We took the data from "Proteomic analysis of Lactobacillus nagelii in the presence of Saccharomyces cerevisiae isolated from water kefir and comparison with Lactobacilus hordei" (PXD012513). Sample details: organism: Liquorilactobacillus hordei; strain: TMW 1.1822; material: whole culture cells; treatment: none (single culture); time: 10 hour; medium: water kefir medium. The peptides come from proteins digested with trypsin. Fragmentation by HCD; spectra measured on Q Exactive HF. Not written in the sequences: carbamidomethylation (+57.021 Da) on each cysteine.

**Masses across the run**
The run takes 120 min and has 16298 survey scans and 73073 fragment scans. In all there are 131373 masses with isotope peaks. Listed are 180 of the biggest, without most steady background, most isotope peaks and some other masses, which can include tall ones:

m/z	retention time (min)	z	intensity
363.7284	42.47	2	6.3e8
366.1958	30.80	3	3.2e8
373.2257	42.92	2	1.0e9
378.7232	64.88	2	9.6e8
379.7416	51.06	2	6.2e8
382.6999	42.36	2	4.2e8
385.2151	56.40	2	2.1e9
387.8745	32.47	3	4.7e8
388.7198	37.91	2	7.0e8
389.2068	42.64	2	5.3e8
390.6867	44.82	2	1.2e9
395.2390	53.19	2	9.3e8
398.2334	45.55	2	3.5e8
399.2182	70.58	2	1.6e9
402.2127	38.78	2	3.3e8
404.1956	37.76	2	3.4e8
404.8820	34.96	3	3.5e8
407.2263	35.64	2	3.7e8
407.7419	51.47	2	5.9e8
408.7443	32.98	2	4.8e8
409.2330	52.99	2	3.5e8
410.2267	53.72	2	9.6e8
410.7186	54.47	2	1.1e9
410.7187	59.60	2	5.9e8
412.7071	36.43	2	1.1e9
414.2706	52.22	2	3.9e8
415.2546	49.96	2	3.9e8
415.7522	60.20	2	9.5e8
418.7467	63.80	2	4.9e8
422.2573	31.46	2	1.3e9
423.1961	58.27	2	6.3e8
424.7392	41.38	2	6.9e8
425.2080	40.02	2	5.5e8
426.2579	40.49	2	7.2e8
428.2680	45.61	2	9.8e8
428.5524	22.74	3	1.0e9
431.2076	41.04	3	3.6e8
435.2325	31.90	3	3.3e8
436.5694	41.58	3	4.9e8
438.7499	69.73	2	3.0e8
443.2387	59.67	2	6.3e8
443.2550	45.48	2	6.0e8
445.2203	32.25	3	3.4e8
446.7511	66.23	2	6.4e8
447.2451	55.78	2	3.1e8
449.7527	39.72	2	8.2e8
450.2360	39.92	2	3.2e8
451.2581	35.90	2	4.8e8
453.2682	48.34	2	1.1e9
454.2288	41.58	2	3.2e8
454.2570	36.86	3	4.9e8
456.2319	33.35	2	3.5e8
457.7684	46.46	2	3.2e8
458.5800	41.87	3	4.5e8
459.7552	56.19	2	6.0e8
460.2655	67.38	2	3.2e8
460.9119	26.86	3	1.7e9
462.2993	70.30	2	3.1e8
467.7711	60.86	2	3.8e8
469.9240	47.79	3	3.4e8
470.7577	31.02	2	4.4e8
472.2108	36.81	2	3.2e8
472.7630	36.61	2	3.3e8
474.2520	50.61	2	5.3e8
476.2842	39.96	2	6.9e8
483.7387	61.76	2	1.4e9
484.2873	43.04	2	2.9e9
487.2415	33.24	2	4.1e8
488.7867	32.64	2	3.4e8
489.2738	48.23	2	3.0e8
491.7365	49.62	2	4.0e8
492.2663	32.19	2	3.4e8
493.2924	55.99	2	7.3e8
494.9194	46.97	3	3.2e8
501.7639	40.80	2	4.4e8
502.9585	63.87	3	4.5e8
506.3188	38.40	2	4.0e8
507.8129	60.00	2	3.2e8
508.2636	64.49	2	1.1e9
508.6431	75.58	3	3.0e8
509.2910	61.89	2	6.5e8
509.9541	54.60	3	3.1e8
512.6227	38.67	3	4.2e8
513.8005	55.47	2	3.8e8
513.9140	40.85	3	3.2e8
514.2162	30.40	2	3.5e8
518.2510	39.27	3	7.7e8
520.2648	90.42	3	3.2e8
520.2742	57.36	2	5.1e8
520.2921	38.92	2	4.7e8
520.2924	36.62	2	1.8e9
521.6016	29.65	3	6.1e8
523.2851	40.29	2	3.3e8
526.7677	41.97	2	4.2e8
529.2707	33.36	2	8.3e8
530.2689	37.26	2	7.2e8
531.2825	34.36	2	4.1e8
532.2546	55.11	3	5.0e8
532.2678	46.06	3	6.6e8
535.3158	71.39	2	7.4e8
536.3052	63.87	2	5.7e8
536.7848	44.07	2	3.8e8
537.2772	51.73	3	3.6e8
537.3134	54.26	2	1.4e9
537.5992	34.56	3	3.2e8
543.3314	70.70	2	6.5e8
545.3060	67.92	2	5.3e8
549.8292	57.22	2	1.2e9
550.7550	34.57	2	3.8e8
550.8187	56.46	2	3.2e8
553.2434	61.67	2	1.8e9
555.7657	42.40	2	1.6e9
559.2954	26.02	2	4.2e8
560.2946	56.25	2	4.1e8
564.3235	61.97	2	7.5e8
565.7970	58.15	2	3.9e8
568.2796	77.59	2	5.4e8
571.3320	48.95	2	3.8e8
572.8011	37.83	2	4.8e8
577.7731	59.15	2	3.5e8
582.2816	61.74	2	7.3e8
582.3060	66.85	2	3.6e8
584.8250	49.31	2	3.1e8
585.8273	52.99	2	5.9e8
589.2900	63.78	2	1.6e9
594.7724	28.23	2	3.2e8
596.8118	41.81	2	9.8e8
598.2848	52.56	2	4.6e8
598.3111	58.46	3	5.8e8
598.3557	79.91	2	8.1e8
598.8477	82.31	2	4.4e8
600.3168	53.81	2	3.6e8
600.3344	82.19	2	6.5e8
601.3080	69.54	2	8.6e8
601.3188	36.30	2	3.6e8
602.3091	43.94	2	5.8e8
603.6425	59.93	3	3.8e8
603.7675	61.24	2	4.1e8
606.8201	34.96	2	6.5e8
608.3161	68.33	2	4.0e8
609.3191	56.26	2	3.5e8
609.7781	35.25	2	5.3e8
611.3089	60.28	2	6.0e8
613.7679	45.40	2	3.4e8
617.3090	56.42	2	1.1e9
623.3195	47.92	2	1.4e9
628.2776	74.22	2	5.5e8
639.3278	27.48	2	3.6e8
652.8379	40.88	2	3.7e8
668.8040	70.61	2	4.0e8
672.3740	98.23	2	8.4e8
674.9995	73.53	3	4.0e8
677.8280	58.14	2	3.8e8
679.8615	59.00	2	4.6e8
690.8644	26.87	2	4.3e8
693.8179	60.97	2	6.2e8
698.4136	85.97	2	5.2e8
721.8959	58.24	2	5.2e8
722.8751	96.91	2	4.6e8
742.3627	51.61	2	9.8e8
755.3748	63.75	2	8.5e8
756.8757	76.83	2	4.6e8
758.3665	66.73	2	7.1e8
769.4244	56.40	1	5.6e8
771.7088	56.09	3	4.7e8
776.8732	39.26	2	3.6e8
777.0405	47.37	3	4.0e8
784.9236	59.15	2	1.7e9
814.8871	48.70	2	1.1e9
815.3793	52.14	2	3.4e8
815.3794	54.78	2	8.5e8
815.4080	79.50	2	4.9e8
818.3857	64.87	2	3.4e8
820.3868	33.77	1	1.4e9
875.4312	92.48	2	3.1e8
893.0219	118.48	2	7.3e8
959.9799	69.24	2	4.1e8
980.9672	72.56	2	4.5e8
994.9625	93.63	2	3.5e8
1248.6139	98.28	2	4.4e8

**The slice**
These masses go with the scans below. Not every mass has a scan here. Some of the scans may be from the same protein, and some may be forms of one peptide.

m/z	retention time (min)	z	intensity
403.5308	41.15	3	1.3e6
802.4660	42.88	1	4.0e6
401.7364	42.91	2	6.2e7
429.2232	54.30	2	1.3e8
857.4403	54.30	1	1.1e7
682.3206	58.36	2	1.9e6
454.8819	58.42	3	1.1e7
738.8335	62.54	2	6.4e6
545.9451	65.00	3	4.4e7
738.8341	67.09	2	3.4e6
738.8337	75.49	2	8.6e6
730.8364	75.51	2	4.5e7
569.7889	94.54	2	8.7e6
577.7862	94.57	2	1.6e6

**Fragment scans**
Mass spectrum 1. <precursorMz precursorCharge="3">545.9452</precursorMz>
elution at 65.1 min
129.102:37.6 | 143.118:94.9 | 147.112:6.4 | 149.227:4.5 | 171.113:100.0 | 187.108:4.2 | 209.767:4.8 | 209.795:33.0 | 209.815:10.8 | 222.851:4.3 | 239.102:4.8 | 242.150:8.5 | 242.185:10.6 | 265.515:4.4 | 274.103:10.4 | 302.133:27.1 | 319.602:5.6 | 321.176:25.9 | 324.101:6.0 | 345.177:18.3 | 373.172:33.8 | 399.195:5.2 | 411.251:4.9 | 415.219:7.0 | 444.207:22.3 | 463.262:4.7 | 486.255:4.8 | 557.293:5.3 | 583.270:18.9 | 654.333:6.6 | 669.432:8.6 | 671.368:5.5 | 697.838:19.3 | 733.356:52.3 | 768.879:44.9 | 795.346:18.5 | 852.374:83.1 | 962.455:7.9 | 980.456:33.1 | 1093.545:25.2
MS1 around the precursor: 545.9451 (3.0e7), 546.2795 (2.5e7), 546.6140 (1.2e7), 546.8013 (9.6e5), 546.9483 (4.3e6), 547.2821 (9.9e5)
Identified fragments:
| m/z | ion |
|---|---|
| 147.11 | y1 |
| 321.18 | y3 |
| 583.27 | y5 |
| 795.35 | y7 |
| 852.37 | y8 |
| 980.46 | y9 |
| 1093.55 | y10 |
| 654.33 | y12^2 |
| 697.84 | y13^2 |
| 733.36 | y14^2 |
| 768.88 | y15^2 |
| 171.11 | b2 |
| 242.15 | b3 |
| 444.21 | b5 |
| 129.10 | y1-H2O |
| 962.46 | y9-H2O |
| 143.12 | a2 |
| 242.19 | int. LK |
| 274.10 | int. ASD |
| 302.13 | int. SDV |
| 373.17 | int. ASDV |
| 415.22 | int. SDVL |
Top candidate: VAASDVLKGPDFDSSK
Estimated confidence: near certain
Also possible: none
Protein: 6-phosphogluconate dehydrogenase, decarboxylating (BSQ49_07235, A0A3Q8CDJ1, Liquorilactobacillus hordei)

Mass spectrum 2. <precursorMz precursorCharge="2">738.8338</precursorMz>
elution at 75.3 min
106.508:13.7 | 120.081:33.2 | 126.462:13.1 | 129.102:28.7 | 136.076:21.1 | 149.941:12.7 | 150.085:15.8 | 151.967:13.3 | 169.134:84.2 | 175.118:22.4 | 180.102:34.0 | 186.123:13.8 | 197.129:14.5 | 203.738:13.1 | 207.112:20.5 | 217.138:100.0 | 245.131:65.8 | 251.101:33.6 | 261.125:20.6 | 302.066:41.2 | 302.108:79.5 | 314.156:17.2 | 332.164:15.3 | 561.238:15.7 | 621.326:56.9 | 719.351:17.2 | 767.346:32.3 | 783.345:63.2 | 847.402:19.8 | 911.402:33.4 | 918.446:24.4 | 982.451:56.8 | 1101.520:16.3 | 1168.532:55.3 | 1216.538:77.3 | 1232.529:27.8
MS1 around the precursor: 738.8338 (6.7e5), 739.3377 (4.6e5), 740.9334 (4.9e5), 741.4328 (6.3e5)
Identified fragments:
| m/z | ion |
|---|---|
| 175.12 | y1 |
| 783.35 | y6 |
| 911.40 | y7 |
| 982.45 | y8 |
| 1232.53 | y10 |
| 245.13 | b2 |
| 332.16 | b3 |
| 561.24 | y4-H2O |
| 847.40 | y7-CH4SO |
| 918.45 | y8-CH4SO |
| 1168.53 | y10-CH4SO |
| 314.16 | b3-H2O |
| 217.14 | a2 |
| 120.08 | Imm-F |
| 136.08 | Imm-Y |
Top candidate: IMSYAQGFEQM(+15.99)R
Estimated confidence: near certain
Also possible: none
Protein: 6-phosphogluconate dehydrogenase, decarboxylating (BSQ49_07235, A0A3Q8CDJ1, Liquorilactobacillus hordei)

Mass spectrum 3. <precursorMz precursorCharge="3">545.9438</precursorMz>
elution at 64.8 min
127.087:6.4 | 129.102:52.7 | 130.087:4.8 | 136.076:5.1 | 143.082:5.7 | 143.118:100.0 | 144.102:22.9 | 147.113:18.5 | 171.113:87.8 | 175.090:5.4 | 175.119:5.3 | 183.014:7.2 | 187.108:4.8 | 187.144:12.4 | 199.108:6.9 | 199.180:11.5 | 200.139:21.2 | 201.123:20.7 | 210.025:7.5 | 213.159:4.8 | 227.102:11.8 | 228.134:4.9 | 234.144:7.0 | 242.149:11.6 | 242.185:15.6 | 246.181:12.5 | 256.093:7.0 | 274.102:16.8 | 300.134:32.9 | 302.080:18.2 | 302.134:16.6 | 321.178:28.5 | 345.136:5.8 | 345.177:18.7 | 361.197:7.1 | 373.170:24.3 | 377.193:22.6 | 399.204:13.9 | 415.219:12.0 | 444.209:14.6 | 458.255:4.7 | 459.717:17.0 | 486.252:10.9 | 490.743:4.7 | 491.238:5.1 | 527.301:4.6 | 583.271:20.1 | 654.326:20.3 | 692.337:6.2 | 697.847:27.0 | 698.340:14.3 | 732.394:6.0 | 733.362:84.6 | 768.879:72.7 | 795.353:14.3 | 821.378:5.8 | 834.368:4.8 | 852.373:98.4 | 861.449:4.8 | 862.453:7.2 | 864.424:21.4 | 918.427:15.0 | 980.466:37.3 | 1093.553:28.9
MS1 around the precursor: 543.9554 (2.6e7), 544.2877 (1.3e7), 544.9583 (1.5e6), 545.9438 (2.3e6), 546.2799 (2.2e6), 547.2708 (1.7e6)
The same precursor as scan 1 and at about the same time. The peaks in common include that scan's y7, y8, y9, y10, y12^2, y13^2, y14^2 and y15^2.
Identified fragments:
| m/z | ion |
|---|---|
| 147.11 | y1 |
| 234.14 | y2 |
| 321.18 | y3 |
| 583.27 | y5 |
| 795.35 | y7 |
| 852.37 | y8 |
| 980.47 | y9 |
| 490.74 | y9^2 |
| 1093.55 | y10 |
| 654.33 | y12^2 |
| 697.85 | y13^2 |
| 733.36 | y14^2 |
| 768.88 | y15^2 |
| 171.11 | b2 |
| 242.15 | b3 |
| 444.21 | b5 |
| 129.10 | y1-H2O |
| 130.09 | y1-NH3 |
| 834.37 | y8-H2O |
| 143.12 | a2 |
| 143.08 | int. AA |
| 213.16 | int. VL |
| 242.19 | int. LK |
| 256.09 | int. ASD-H2O |
| 274.10 | int. ASD |
| 302.13 | int. SDV |
| 373.17 | int. ASDV |
| 415.22 | int. SDVL |
Top candidate: VAASDVLKGPDFDSSK
Estimated confidence: near certain
Also possible: none
Protein: 6-phosphogluconate dehydrogenase, decarboxylating (BSQ49_07235, A0A3Q8CDJ1, Liquorilactobacillus hordei)

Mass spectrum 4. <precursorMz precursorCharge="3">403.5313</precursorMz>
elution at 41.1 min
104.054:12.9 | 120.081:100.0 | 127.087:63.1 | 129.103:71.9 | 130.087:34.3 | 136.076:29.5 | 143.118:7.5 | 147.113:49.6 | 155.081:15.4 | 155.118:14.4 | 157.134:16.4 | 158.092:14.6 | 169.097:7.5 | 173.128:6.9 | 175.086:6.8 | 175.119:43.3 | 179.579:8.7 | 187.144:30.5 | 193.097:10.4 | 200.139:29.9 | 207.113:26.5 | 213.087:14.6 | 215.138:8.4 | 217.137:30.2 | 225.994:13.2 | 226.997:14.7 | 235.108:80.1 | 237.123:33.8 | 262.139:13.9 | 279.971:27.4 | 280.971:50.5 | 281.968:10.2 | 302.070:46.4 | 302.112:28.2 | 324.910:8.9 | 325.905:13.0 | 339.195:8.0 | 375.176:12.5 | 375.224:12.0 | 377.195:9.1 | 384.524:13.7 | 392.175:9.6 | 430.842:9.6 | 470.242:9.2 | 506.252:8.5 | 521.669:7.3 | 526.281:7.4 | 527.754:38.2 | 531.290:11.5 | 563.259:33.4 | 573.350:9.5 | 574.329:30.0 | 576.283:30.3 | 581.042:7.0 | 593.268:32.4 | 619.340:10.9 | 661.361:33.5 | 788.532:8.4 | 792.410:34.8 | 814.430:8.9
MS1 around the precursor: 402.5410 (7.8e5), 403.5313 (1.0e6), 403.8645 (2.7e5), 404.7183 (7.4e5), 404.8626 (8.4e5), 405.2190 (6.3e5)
Identified fragments:
| m/z | ion |
|---|---|
| 147.11 | y1 |
| 262.14 | y2 |
| 375.22 | y3 |
| 339.20 | y6^2 |
| 792.41 | y7 |
| 470.24 | y8^2 |
| 527.75 | y9^2 |
| 576.28 | y10^2 |
| 384.52 | y10^3 |
| 155.08 | b2 |
| 129.10 | y1-H2O |
| 130.09 | y1-NH3 |
| 127.09 | a2 |
| 120.08 | Imm-F |
Top candidate: GPDFDSSKLDK
Estimated confidence: near certain
Also possible: none
Protein: 6-phosphogluconate dehydrogenase, decarboxylating (BSQ49_07235, A0A3Q8CDJ1, Liquorilactobacillus hordei)

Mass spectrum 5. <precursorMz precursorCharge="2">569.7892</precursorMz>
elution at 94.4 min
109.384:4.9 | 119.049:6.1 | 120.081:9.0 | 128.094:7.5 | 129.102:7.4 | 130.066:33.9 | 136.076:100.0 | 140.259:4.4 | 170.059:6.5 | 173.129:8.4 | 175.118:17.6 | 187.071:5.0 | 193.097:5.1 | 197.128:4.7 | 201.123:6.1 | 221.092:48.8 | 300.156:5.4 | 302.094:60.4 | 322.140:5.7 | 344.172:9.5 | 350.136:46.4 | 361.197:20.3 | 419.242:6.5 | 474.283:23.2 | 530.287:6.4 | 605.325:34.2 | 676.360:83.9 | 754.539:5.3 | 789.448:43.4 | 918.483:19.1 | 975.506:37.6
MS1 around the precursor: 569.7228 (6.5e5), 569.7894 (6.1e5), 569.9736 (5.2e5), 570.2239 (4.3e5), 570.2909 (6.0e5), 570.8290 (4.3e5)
Identified fragments:
| m/z | ion |
|---|---|
| 175.12 | y1 |
| 361.20 | y2 |
| 474.28 | y3 |
| 605.33 | y4 |
| 676.36 | y5 |
| 789.45 | y6 |
| 918.48 | y7 |
| 975.51 | y8 |
| 221.09 | b2 |
| 350.14 | b3 |
| 344.17 | y2-NH3 |
| 193.10 | a2 |
| 322.14 | a3 |
| 187.07 | int. GE |
| 300.16 | int. GEL |
| 136.08 | Imm-Y |
Top candidate: YGELAMIWR
Estimated confidence: near certain
Also possible: none
Protein: 6-phosphogluconate dehydrogenase, decarboxylating (BSQ49_07235, A0A3Q8CDJ1, Liquorilactobacillus hordei)

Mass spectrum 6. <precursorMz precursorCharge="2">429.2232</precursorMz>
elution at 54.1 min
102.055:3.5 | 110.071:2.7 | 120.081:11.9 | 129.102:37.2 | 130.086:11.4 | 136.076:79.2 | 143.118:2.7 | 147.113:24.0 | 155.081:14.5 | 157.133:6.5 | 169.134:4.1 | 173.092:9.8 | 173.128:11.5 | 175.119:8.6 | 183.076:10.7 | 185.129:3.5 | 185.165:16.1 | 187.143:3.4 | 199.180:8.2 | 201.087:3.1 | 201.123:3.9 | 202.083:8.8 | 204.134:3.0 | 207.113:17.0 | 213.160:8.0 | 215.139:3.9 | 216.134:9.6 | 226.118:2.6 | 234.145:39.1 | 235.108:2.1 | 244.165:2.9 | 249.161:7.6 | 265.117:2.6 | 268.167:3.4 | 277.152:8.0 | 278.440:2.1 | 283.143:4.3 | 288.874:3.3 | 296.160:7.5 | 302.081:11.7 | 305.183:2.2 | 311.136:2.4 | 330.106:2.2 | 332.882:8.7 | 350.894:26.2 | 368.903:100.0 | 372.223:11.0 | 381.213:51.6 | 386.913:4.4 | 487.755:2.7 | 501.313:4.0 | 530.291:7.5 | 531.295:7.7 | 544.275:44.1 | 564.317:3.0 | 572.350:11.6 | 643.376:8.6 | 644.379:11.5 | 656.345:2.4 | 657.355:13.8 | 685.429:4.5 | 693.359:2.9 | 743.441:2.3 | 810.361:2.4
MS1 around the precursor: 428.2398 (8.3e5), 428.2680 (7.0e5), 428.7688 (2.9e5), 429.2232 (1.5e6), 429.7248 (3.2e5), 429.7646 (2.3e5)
Identified fragments:
| m/z | ion |
|---|---|
| 147.11 | y1 |
| 234.15 | y2 |
| 381.21 | y3 |
| 544.28 | y4 |
| 657.36 | y5 |
| 201.09 | b2 |
| 129.10 | y1-H2O |
| 130.09 | y1-NH3 |
| 216.13 | y2-H2O |
| 183.08 | b2-H2O |
| 296.16 | b3-H2O |
| 102.06 | a1 |
| 173.09 | a2 |
| 157.13 | int. AL-CO |
| 185.13 | int. AL |
| 207.11 | int. FS-CO |
| 235.11 | int. FS |
| 249.16 | int. LY-CO |
| 277.15 | int. LY |
| 120.08 | Imm-F |
| 136.08 | Imm-Y |
Top candidate: EALYFSK
Estimated confidence: near certain
Also possible: none
Protein: 6-phosphogluconate dehydrogenase, decarboxylating (BSQ49_07235, A0A3Q8CDJ1, Liquorilactobacillus hordei)

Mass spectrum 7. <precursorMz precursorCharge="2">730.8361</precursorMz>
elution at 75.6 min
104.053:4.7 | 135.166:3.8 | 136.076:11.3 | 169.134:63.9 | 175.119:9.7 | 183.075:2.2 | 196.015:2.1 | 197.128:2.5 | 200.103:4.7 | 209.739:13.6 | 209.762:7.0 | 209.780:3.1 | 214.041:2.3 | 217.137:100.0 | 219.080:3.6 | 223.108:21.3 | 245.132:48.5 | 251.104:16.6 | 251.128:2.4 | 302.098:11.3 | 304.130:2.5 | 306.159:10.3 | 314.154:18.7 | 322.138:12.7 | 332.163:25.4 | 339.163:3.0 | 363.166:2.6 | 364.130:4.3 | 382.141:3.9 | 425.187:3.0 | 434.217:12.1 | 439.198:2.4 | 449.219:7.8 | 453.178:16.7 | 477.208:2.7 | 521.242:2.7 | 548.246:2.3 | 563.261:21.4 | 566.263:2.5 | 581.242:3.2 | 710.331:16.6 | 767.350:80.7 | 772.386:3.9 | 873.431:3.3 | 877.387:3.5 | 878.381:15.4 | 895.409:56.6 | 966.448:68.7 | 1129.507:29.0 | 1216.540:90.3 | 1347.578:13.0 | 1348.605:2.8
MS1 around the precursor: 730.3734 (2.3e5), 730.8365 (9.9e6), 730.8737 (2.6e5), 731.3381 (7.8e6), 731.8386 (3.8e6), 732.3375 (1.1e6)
Compared with scan 2, the neutral mass is about 16.00 Da lighter. Shared peaks include that scan's b2, b3 and y1. Shifted by that mass: that scan's y6 to 767.35, y7 to 895.41, y8 to 966.45, y10 to 1216.54.
Identified fragments:
| m/z | ion |
|---|---|
| 175.12 | y1 |
| 306.16 | y2 |
| 434.22 | y3 |
| 563.26 | y4 |
| 710.33 | y5 |
| 767.35 | y6 |
| 895.41 | y7 |
| 966.45 | y8 |
| 1129.51 | y9 |
| 1216.54 | y10 |
| 1347.58 | y11 |
| 245.13 | b2 |
| 332.16 | b3 |
| 566.26 | b5 |
| 878.38 | y7-NH3 |
| 439.20 | y7-H2O^2 |
| 314.15 | b3-H2O |
| 548.25 | b5-H2O |
| 217.14 | a2 |
| 200.10 | int. AQ |
| 219.08 | int. MS |
| 223.11 | int. SY-CO |
| 251.10 | int. SY |
| 304.13 | int. SYA-H2O |
| 322.14 | int. SYA |
| 363.17 | int. YAQ |
| 364.13 | int. MSY-H2O |
| 382.14 | int. MSY |
| 453.18 | int. MSYA |
| 104.05 | Imm-M |
| 136.08 | Imm-Y |
Top candidate: IMSYAQGFEQMR
Estimated confidence: near certain
Also possible: none
Protein: 6-phosphogluconate dehydrogenase, decarboxylating (BSQ49_07235, A0A3Q8CDJ1, Liquorilactobacillus hordei)

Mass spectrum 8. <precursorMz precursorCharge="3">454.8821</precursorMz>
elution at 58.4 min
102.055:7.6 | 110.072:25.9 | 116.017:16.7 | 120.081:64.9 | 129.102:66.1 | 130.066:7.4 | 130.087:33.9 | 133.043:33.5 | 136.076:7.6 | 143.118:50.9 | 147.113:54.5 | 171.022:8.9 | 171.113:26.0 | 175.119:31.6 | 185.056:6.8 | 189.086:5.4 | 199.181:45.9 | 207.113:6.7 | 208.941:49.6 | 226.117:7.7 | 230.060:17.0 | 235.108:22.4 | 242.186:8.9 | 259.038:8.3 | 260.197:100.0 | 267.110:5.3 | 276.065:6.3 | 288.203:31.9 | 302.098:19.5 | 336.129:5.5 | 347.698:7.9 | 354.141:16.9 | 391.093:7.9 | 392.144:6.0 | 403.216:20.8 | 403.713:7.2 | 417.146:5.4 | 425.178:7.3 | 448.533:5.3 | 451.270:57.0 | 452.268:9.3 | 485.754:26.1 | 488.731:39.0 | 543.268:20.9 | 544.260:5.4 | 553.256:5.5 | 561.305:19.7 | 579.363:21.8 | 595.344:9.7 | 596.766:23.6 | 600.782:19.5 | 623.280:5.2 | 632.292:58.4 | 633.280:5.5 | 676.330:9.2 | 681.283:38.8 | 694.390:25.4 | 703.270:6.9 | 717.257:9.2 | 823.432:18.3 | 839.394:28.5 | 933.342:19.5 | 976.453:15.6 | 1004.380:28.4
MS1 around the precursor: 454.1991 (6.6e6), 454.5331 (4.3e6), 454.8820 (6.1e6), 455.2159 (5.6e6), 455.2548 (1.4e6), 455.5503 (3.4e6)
Identified fragments:
| m/z | ion |
|---|---|
| 147.11 | y1 |
| 260.20 | y2 |
| 561.31 | y4 |
| 676.33 | y5 |
| 839.39 | y6 |
| 976.45 | y7 |
| 488.73 | y7^2 |
| 553.26 | y8^2 |
| 596.77 | y9^2 |
| 632.29 | y10^2 |
| 171.11 | b2 |
| 129.10 | y1-H2O |
| 130.09 | y1-NH3 |
| 242.19 | y2-H2O |
| 623.28 | y10-H2O^2 |
| 143.12 | a2 |
| 336.13 | int. SEH-H2O |
| 354.14 | int. SEH |
| 425.18 | int. ASEH |
| 102.06 | Imm-E |
| 110.07 | Imm-H |
| 136.08 | Imm-Y |
Top candidate: VASEHYDWDLK
Estimated confidence: near certain
Also possible: none
Protein: 6-phosphogluconate dehydrogenase, decarboxylating (BSQ49_07235, A0A3Q8CDJ1, Liquorilactobacillus hordei)
Looks chimeric with: CDDFEDKYLR (3+), giving y1 175.12, b2 276.07, y2 288.20, b3 391.09, y3 451.27, y4 579.36, y5 694.39, y6 823.43

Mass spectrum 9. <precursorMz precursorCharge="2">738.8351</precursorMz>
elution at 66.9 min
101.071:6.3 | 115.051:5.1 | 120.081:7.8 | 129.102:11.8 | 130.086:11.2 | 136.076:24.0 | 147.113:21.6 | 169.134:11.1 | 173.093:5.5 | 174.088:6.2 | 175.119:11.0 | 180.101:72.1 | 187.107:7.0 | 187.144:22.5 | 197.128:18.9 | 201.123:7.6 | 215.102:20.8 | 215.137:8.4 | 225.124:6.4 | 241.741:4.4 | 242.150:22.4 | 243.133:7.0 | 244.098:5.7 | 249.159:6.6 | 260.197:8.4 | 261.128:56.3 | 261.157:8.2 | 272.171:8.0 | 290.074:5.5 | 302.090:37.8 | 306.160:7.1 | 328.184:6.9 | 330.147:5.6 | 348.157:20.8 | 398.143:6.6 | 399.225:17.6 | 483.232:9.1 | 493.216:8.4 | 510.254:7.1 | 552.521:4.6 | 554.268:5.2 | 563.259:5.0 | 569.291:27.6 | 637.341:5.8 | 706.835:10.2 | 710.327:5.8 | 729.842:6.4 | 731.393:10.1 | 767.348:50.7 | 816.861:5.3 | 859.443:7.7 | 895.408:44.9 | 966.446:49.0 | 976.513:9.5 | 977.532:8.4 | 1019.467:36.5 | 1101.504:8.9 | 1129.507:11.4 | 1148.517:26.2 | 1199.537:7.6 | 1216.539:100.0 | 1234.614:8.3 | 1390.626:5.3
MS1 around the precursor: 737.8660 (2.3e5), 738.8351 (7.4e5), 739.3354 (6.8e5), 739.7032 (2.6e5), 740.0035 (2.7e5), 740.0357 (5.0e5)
Relative to scan 7, this peptide measures about 16.00 Da heavier. The peaks in common include that scan's y1, y2, y4, y7, y8, y9 and y10. Shifted by that mass: scan 7's b2 to 261.13, b3 to 348.16.
Identified fragments:
| m/z | ion |
|---|---|
| 175.12 | y1 |
| 306.16 | y2 |
| 563.26 | y4 |
| 895.41 | y7 |
| 966.45 | y8 |
| 1129.51 | y9 |
| 1216.54 | y10 |
| 261.13 | b2 |
| 348.16 | b3 |
| 710.33 | b6 |
| 767.35 | b7 |
| 197.13 | b2-CH4SO |
| 330.15 | b3-H2O |
| 493.22 | b4-H2O |
| 706.84 | prec-CH4SO^2 |
| 101.07 | Imm-Q |
| 120.08 | Imm-F |
| 136.08 | Imm-Y |
Top candidate: IM(+15.99)SYAQGFEQMR
Estimated confidence: near certain
Also possible: none
Protein: 6-phosphogluconate dehydrogenase, decarboxylating (BSQ49_07235, A0A3Q8CDJ1, Liquorilactobacillus hordei)

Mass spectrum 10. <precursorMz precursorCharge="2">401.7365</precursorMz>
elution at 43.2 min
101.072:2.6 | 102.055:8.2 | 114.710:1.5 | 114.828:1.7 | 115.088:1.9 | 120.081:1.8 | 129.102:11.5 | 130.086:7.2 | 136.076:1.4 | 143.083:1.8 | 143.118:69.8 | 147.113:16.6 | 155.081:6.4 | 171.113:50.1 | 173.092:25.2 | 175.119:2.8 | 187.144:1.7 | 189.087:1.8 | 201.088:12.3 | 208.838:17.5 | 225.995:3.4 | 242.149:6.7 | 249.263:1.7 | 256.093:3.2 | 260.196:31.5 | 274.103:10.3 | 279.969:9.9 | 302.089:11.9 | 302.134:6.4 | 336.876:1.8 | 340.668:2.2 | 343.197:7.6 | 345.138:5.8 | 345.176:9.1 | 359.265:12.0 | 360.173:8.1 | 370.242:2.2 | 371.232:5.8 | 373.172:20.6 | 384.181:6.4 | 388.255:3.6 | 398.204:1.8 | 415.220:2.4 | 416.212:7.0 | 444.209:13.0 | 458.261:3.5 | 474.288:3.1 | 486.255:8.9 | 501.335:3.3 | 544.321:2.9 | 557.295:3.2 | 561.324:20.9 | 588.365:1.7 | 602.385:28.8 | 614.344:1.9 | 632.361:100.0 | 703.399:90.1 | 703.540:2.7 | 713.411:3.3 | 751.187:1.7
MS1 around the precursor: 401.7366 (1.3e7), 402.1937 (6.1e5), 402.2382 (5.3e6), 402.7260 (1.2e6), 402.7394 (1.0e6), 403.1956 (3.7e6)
Compared with scan 3, the neutral mass is about 833.35 Da lighter. Recurring here: that scan's b2, b3, b5 and y1. Moved by the same mass: that scan's y10 to 260.20 (y2 here).
Identified fragments:
| m/z | ion |
|---|---|
| 147.11 | y1 |
| 260.20 | y2 |
| 359.27 | y3 |
| 474.29 | y4 |
| 561.32 | y5 |
| 632.36 | y6 |
| 703.40 | y7 |
| 171.11 | b2 |
| 242.15 | b3 |
| 444.21 | b5 |
| 129.10 | y1-H2O |
| 130.09 | y1-NH3 |
| 614.34 | y6-H2O |
| 343.20 | y7-H2O^2 |
| 143.12 | a2 |
| 416.21 | a5 |
| 115.09 | int. AA-CO |
| 143.08 | int. AA |
| 256.09 | int. ASD-H2O |
| 274.10 | int. ASD |
| 345.14 | int. AASD |
| 373.17 | int. ASDV |
Top candidate: VAASDVLK
Estimated confidence: near certain
Also possible: none
Protein: 6-phosphogluconate dehydrogenase, decarboxylating (BSQ49_07235, A0A3Q8CDJ1, Liquorilactobacillus hordei)
Looks chimeric with: AETLQLK (2+), giving b2 201.09, b3 302.13, y3 388.26, b4 415.22, y5 602.39

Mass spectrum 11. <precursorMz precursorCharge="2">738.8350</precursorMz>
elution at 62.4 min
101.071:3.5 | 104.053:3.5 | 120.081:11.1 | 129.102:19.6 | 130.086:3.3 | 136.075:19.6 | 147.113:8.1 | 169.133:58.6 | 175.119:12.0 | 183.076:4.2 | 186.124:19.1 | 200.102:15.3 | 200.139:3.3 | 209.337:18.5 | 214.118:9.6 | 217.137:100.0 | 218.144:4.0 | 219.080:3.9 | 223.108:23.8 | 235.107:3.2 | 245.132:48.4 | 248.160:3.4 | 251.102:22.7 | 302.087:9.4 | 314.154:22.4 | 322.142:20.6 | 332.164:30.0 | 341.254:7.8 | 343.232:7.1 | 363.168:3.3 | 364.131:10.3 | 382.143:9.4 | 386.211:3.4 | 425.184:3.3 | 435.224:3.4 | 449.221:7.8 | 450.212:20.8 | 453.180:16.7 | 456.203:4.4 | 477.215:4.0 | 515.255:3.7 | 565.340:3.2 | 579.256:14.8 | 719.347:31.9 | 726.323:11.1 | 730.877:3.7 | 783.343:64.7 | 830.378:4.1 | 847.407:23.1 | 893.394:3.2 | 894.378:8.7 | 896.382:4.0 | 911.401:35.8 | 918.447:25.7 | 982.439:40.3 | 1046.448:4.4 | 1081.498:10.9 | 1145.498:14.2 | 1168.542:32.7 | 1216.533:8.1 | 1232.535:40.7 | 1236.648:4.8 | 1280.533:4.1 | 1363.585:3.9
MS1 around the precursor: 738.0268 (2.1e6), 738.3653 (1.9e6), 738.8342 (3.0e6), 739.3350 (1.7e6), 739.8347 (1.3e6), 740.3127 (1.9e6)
The same precursor as scan 2, but 13 min earlier. The peaks in common include scan 2's b2, b3, y1, y6, y7, y8 and y10.
Identified fragments:
| m/z | ion |
|---|---|
| 175.12 | y1 |
| 450.21 | y3 |
| 579.26 | y4 |
| 726.32 | y5 |
| 783.34 | y6 |
| 911.40 | y7 |
| 456.20 | y7^2 |
| 982.44 | y8 |
| 1145.50 | y9 |
| 1232.54 | y10 |
| 1363.59 | y11 |
| 245.13 | b2 |
| 332.16 | b3 |
| 386.21 | y3-CH4SO |
| 515.26 | y4-CH4SO |
| 719.35 | y6-CH4SO |
| 847.41 | y7-CH4SO |
| 893.39 | y7-H2O |
| 894.38 | y7-NH3 |
| 918.45 | y8-CH4SO |
| 1081.50 | y9-CH4SO |
| 1168.54 | y10-CH4SO |
| 314.15 | b3-H2O |
| 477.22 | b4-H2O |
| 217.14 | a2 |
| 200.10 | int. AQ |
| 219.08 | int. MS |
| 223.11 | int. SY-CO |
| 235.11 | int. YA |
| 251.10 | int. SY |
| 322.14 | int. SYA |
| 363.17 | int. YAQ |
| 364.13 | int. MSY-H2O |
| 382.14 | int. MSY |
| 453.18 | int. MSYA |
| 101.07 | Imm-Q |
| 104.05 | Imm-M |
| 120.08 | Imm-F |
| 136.08 | Imm-Y |
Top candidate: IMSYAQGFEQM(+15.99)R
Estimated confidence: near certain
Also possible: none
Protein: 6-phosphogluconate dehydrogenase, decarboxylating (BSQ49_07235, A0A3Q8CDJ1, Liquorilactobacillus hordei)

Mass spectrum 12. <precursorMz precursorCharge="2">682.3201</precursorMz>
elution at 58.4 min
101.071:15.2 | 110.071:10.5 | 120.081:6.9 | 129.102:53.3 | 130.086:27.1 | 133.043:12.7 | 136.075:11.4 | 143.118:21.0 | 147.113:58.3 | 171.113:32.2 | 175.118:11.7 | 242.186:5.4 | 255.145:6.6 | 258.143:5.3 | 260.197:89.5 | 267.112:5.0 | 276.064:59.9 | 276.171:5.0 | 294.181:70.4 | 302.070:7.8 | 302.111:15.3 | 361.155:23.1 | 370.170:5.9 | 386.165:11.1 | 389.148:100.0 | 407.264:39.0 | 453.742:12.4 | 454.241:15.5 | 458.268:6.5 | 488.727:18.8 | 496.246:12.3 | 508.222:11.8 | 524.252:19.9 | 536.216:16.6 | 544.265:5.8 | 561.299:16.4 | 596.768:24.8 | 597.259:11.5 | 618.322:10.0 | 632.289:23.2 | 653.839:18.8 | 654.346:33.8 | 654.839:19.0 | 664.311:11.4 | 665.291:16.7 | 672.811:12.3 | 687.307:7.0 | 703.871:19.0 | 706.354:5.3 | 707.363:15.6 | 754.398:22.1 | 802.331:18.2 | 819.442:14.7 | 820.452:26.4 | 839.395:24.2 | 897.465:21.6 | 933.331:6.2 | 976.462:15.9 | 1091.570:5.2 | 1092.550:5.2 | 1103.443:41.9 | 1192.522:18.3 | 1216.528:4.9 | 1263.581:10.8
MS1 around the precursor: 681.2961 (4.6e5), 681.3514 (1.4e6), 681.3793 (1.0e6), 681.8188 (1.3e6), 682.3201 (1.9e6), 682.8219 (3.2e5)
Identified fragments:
| m/z | ion |
|---|---|
| 147.11 | y1 |
| 260.20 | y2 |
| 561.30 | y4 |
| 839.40 | y6 |
| 976.46 | y7 |
| 488.73 | y7^2 |
| 1192.52 | y9 |
| 596.77 | y9^2 |
| 1263.58 | y10 |
| 632.29 | y10^2 |
| 171.11 | b2 |
| 258.14 | b3 |
| 524.25 | b5 |
| 687.31 | b6 |
| 802.33 | b7 |
| 1103.44 | b9 |
| 1216.53 | b10 |
| 129.10 | y1-H2O |
| 130.09 | y1-NH3 |
| 242.19 | y2-H2O |
| 143.12 | a2 |
| 672.81 | prec-H2O^2 |
| 110.07 | Imm-H |
| 136.08 | Imm-Y |
Top candidate: VASEHYDWDLK via the M+1 peak
Estimated confidence: near certain
Also possible: none
Protein: 6-phosphogluconate dehydrogenase, decarboxylating (BSQ49_07235, A0A3Q8CDJ1, Liquorilactobacillus hordei)

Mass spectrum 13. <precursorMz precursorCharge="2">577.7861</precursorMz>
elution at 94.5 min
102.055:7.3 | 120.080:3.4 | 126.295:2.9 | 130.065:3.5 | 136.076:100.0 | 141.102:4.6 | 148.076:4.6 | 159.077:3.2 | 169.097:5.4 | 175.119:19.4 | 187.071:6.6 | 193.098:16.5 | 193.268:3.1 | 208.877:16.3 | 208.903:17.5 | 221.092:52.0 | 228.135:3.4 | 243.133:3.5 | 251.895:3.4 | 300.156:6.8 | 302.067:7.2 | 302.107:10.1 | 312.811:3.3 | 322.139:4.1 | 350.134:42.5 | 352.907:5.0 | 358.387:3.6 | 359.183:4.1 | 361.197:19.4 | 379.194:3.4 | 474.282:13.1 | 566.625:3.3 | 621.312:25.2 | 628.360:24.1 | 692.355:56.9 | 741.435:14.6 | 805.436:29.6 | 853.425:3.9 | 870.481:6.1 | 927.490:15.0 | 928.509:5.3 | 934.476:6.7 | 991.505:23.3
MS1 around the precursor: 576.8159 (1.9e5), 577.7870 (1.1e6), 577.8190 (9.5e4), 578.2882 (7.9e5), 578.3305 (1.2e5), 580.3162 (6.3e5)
Compared with scan 5, the neutral mass is about 15.99 Da heavier. Shared peaks include that scan's b2, b3, y1, y2 and y3. Moved by the same mass: that scan's y4 to 621.31, y5 to 692.36, y6 to 805.44, y7 to 934.48, y8 to 991.51.
Identified fragments:
| m/z | ion |
|---|---|
| 175.12 | y1 |
| 361.20 | y2 |
| 474.28 | y3 |
| 621.31 | y4 |
| 692.36 | y5 |
| 805.44 | y6 |
| 934.48 | y7 |
| 991.51 | y8 |
| 221.09 | b2 |
| 350.13 | b3 |
| 628.36 | y5-CH4SO |
| 741.44 | y6-CH4SO |
| 870.48 | y7-CH4SO |
| 193.10 | a2 |
| 322.14 | a3 |
| 159.08 | int. GE-CO |
| 187.07 | int. GE |
| 243.13 | int. EL |
| 300.16 | int. GEL |
| 102.06 | Imm-E |
| 136.08 | Imm-Y |
Top candidate: YGELAM(+15.99)IWR
Estimated confidence: near certain
Also possible: none
Protein: 6-phosphogluconate dehydrogenase, decarboxylating (BSQ49_07235, A0A3Q8CDJ1, Liquorilactobacillus hordei)

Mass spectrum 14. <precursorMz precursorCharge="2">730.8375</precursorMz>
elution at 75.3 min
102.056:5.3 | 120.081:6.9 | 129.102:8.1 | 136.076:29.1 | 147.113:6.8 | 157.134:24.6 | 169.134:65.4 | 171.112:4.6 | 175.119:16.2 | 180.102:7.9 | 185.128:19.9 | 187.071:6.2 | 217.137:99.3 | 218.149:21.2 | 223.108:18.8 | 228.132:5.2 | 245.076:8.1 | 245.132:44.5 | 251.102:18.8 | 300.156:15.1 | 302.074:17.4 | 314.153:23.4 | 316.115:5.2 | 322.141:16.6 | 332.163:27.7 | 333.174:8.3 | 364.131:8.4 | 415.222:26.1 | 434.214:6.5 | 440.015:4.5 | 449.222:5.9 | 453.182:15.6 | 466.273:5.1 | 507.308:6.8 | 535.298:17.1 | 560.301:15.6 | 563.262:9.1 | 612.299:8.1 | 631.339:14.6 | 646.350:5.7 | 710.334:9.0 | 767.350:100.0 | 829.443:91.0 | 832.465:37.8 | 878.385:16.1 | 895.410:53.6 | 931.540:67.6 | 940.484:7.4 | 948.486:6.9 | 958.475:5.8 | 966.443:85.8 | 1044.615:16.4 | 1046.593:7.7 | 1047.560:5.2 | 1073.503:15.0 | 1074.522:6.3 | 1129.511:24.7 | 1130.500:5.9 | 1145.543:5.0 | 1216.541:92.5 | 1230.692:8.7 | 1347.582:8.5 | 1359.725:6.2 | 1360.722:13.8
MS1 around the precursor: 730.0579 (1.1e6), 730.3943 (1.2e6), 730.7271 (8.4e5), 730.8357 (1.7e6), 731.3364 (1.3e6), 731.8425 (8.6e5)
Same precursor as scan 7 and at about the same time. The peaks in common include scan 7's y4, y5, y6, y7, y8, y9, y10 and y11.
Identified fragments:
| m/z | ion |
|---|---|
| 175.12 | y1 |
| 434.21 | y3 |
| 563.26 | y4 |
| 710.33 | y5 |
| 767.35 | y6 |
| 895.41 | y7 |
| 966.44 | y8 |
| 1129.51 | y9 |
| 1216.54 | y10 |
| 1347.58 | y11 |
| 245.13 | b2 |
| 332.16 | b3 |
| 878.39 | y7-NH3 |
| 314.15 | b3-H2O |
| 217.14 | a2 |
| 223.11 | int. SY-CO |
| 251.10 | int. SY |
| 322.14 | int. SYA |
| 453.18 | int. MSYA |
| 102.06 | Imm-E |
| 120.08 | Imm-F |
| 136.08 | Imm-Y |
Top candidate: IMSYAQGFEQMR
Estimated confidence: near certain
Also possible: none
Protein: 6-phosphogluconate dehydrogenase, decarboxylating (BSQ49_07235, A0A3Q8CDJ1, Liquorilactobacillus hordei)
Looks chimeric with: AIVNHPSIVLADEPTANLDAK (3+), giving y1 147.11, b2 185.13, y2 218.15, y3 333.17, b5 535.30, y5 560.30, y6 631.34, y8 829.44, b8 832.47, b9 931.54, b10 1044.62, b12 1230.69, b13 1359.73

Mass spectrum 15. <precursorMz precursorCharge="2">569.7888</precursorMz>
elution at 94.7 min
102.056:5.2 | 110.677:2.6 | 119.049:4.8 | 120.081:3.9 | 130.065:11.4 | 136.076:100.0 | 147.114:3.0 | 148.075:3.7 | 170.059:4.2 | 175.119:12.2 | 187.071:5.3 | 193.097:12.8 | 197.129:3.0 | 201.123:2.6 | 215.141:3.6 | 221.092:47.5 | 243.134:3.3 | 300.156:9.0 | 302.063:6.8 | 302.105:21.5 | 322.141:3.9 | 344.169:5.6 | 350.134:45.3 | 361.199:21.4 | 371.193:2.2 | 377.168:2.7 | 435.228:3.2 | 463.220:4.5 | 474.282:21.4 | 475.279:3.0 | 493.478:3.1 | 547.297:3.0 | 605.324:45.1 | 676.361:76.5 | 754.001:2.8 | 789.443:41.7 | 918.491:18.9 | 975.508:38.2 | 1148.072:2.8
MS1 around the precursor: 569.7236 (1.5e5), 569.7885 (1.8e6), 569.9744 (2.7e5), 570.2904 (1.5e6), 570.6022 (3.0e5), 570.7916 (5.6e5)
Same precursor as scan 5 and at about the same time. Shared peaks include scan 5's y1, y2, y3, y4, y5, y6, y7 and y8.
Identified fragments:
| m/z | ion |
|---|---|
| 175.12 | y1 |
| 361.20 | y2 |
| 474.28 | y3 |
| 605.32 | y4 |
| 676.36 | y5 |
| 789.44 | y6 |
| 918.49 | y7 |
| 975.51 | y8 |
| 221.09 | b2 |
| 350.13 | b3 |
| 463.22 | b4 |
| 344.17 | y2-NH3 |
| 193.10 | a2 |
| 322.14 | a3 |
| 435.23 | a4 |
| 187.07 | int. GE |
| 215.14 | int. EL-CO |
| 243.13 | int. EL |
| 300.16 | int. GEL |
| 371.19 | int. GELA |
| 102.06 | Imm-E |
| 136.08 | Imm-Y |
Top candidate: YGELAMIWR
Estimated confidence: near certain
Also possible: none
Protein: 6-phosphogluconate dehydrogenase, decarboxylating (BSQ49_07235, A0A3Q8CDJ1, Liquorilactobacillus hordei)

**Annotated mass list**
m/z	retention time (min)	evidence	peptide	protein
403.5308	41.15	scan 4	GPDFDSSKLDK	6-phosphogluconate dehydrogenase, decarboxylating (A0A3Q8CDJ1)
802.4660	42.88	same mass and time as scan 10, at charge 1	VAASDVLK	6-phosphogluconate dehydrogenase, decarboxylating (A0A3Q8CDJ1)
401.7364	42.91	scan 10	VAASDVLK	6-phosphogluconate dehydrogenase, decarboxylating (A0A3Q8CDJ1)
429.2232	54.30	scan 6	EALYFSK	6-phosphogluconate dehydrogenase, decarboxylating (A0A3Q8CDJ1)
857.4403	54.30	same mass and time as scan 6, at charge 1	EALYFSK	6-phosphogluconate dehydrogenase, decarboxylating (A0A3Q8CDJ1)
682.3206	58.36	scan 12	VASEHYDWDLK via the M+1 peak	6-phosphogluconate dehydrogenase, decarboxylating (A0A3Q8CDJ1)
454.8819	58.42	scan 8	VASEHYDWDLK	6-phosphogluconate dehydrogenase, decarboxylating (A0A3Q8CDJ1)
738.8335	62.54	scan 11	IMSYAQGFEQM(+15.99)R	6-phosphogluconate dehydrogenase, decarboxylating (A0A3Q8CDJ1)
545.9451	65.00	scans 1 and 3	VAASDVLKGPDFDSSK	6-phosphogluconate dehydrogenase, decarboxylating (A0A3Q8CDJ1)
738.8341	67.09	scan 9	IM(+15.99)SYAQGFEQMR	6-phosphogluconate dehydrogenase, decarboxylating (A0A3Q8CDJ1)
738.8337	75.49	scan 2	IMSYAQGFEQM(+15.99)R	6-phosphogluconate dehydrogenase, decarboxylating (A0A3Q8CDJ1)
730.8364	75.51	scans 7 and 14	IMSYAQGFEQMR	6-phosphogluconate dehydrogenase, decarboxylating (A0A3Q8CDJ1)
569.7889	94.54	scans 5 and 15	YGELAMIWR	6-phosphogluconate dehydrogenase, decarboxylating (A0A3Q8CDJ1)
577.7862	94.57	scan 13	YGELAM(+15.99)IWR	6-phosphogluconate dehydrogenase, decarboxylating (A0A3Q8CDJ1)

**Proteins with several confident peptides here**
- Scans 1, 2, 3, 4, 5, 6, 7, 8, 9, 10, 11, 12, 13, 14 and 15: 7 peptides of 6-phosphogluconate dehydrogenase, decarboxylating (BSQ49_07235, A0A3Q8CDJ1, Liquorilactobacillus hordei). These scans cover residues 299-317 and 326-364 of its 473 residues.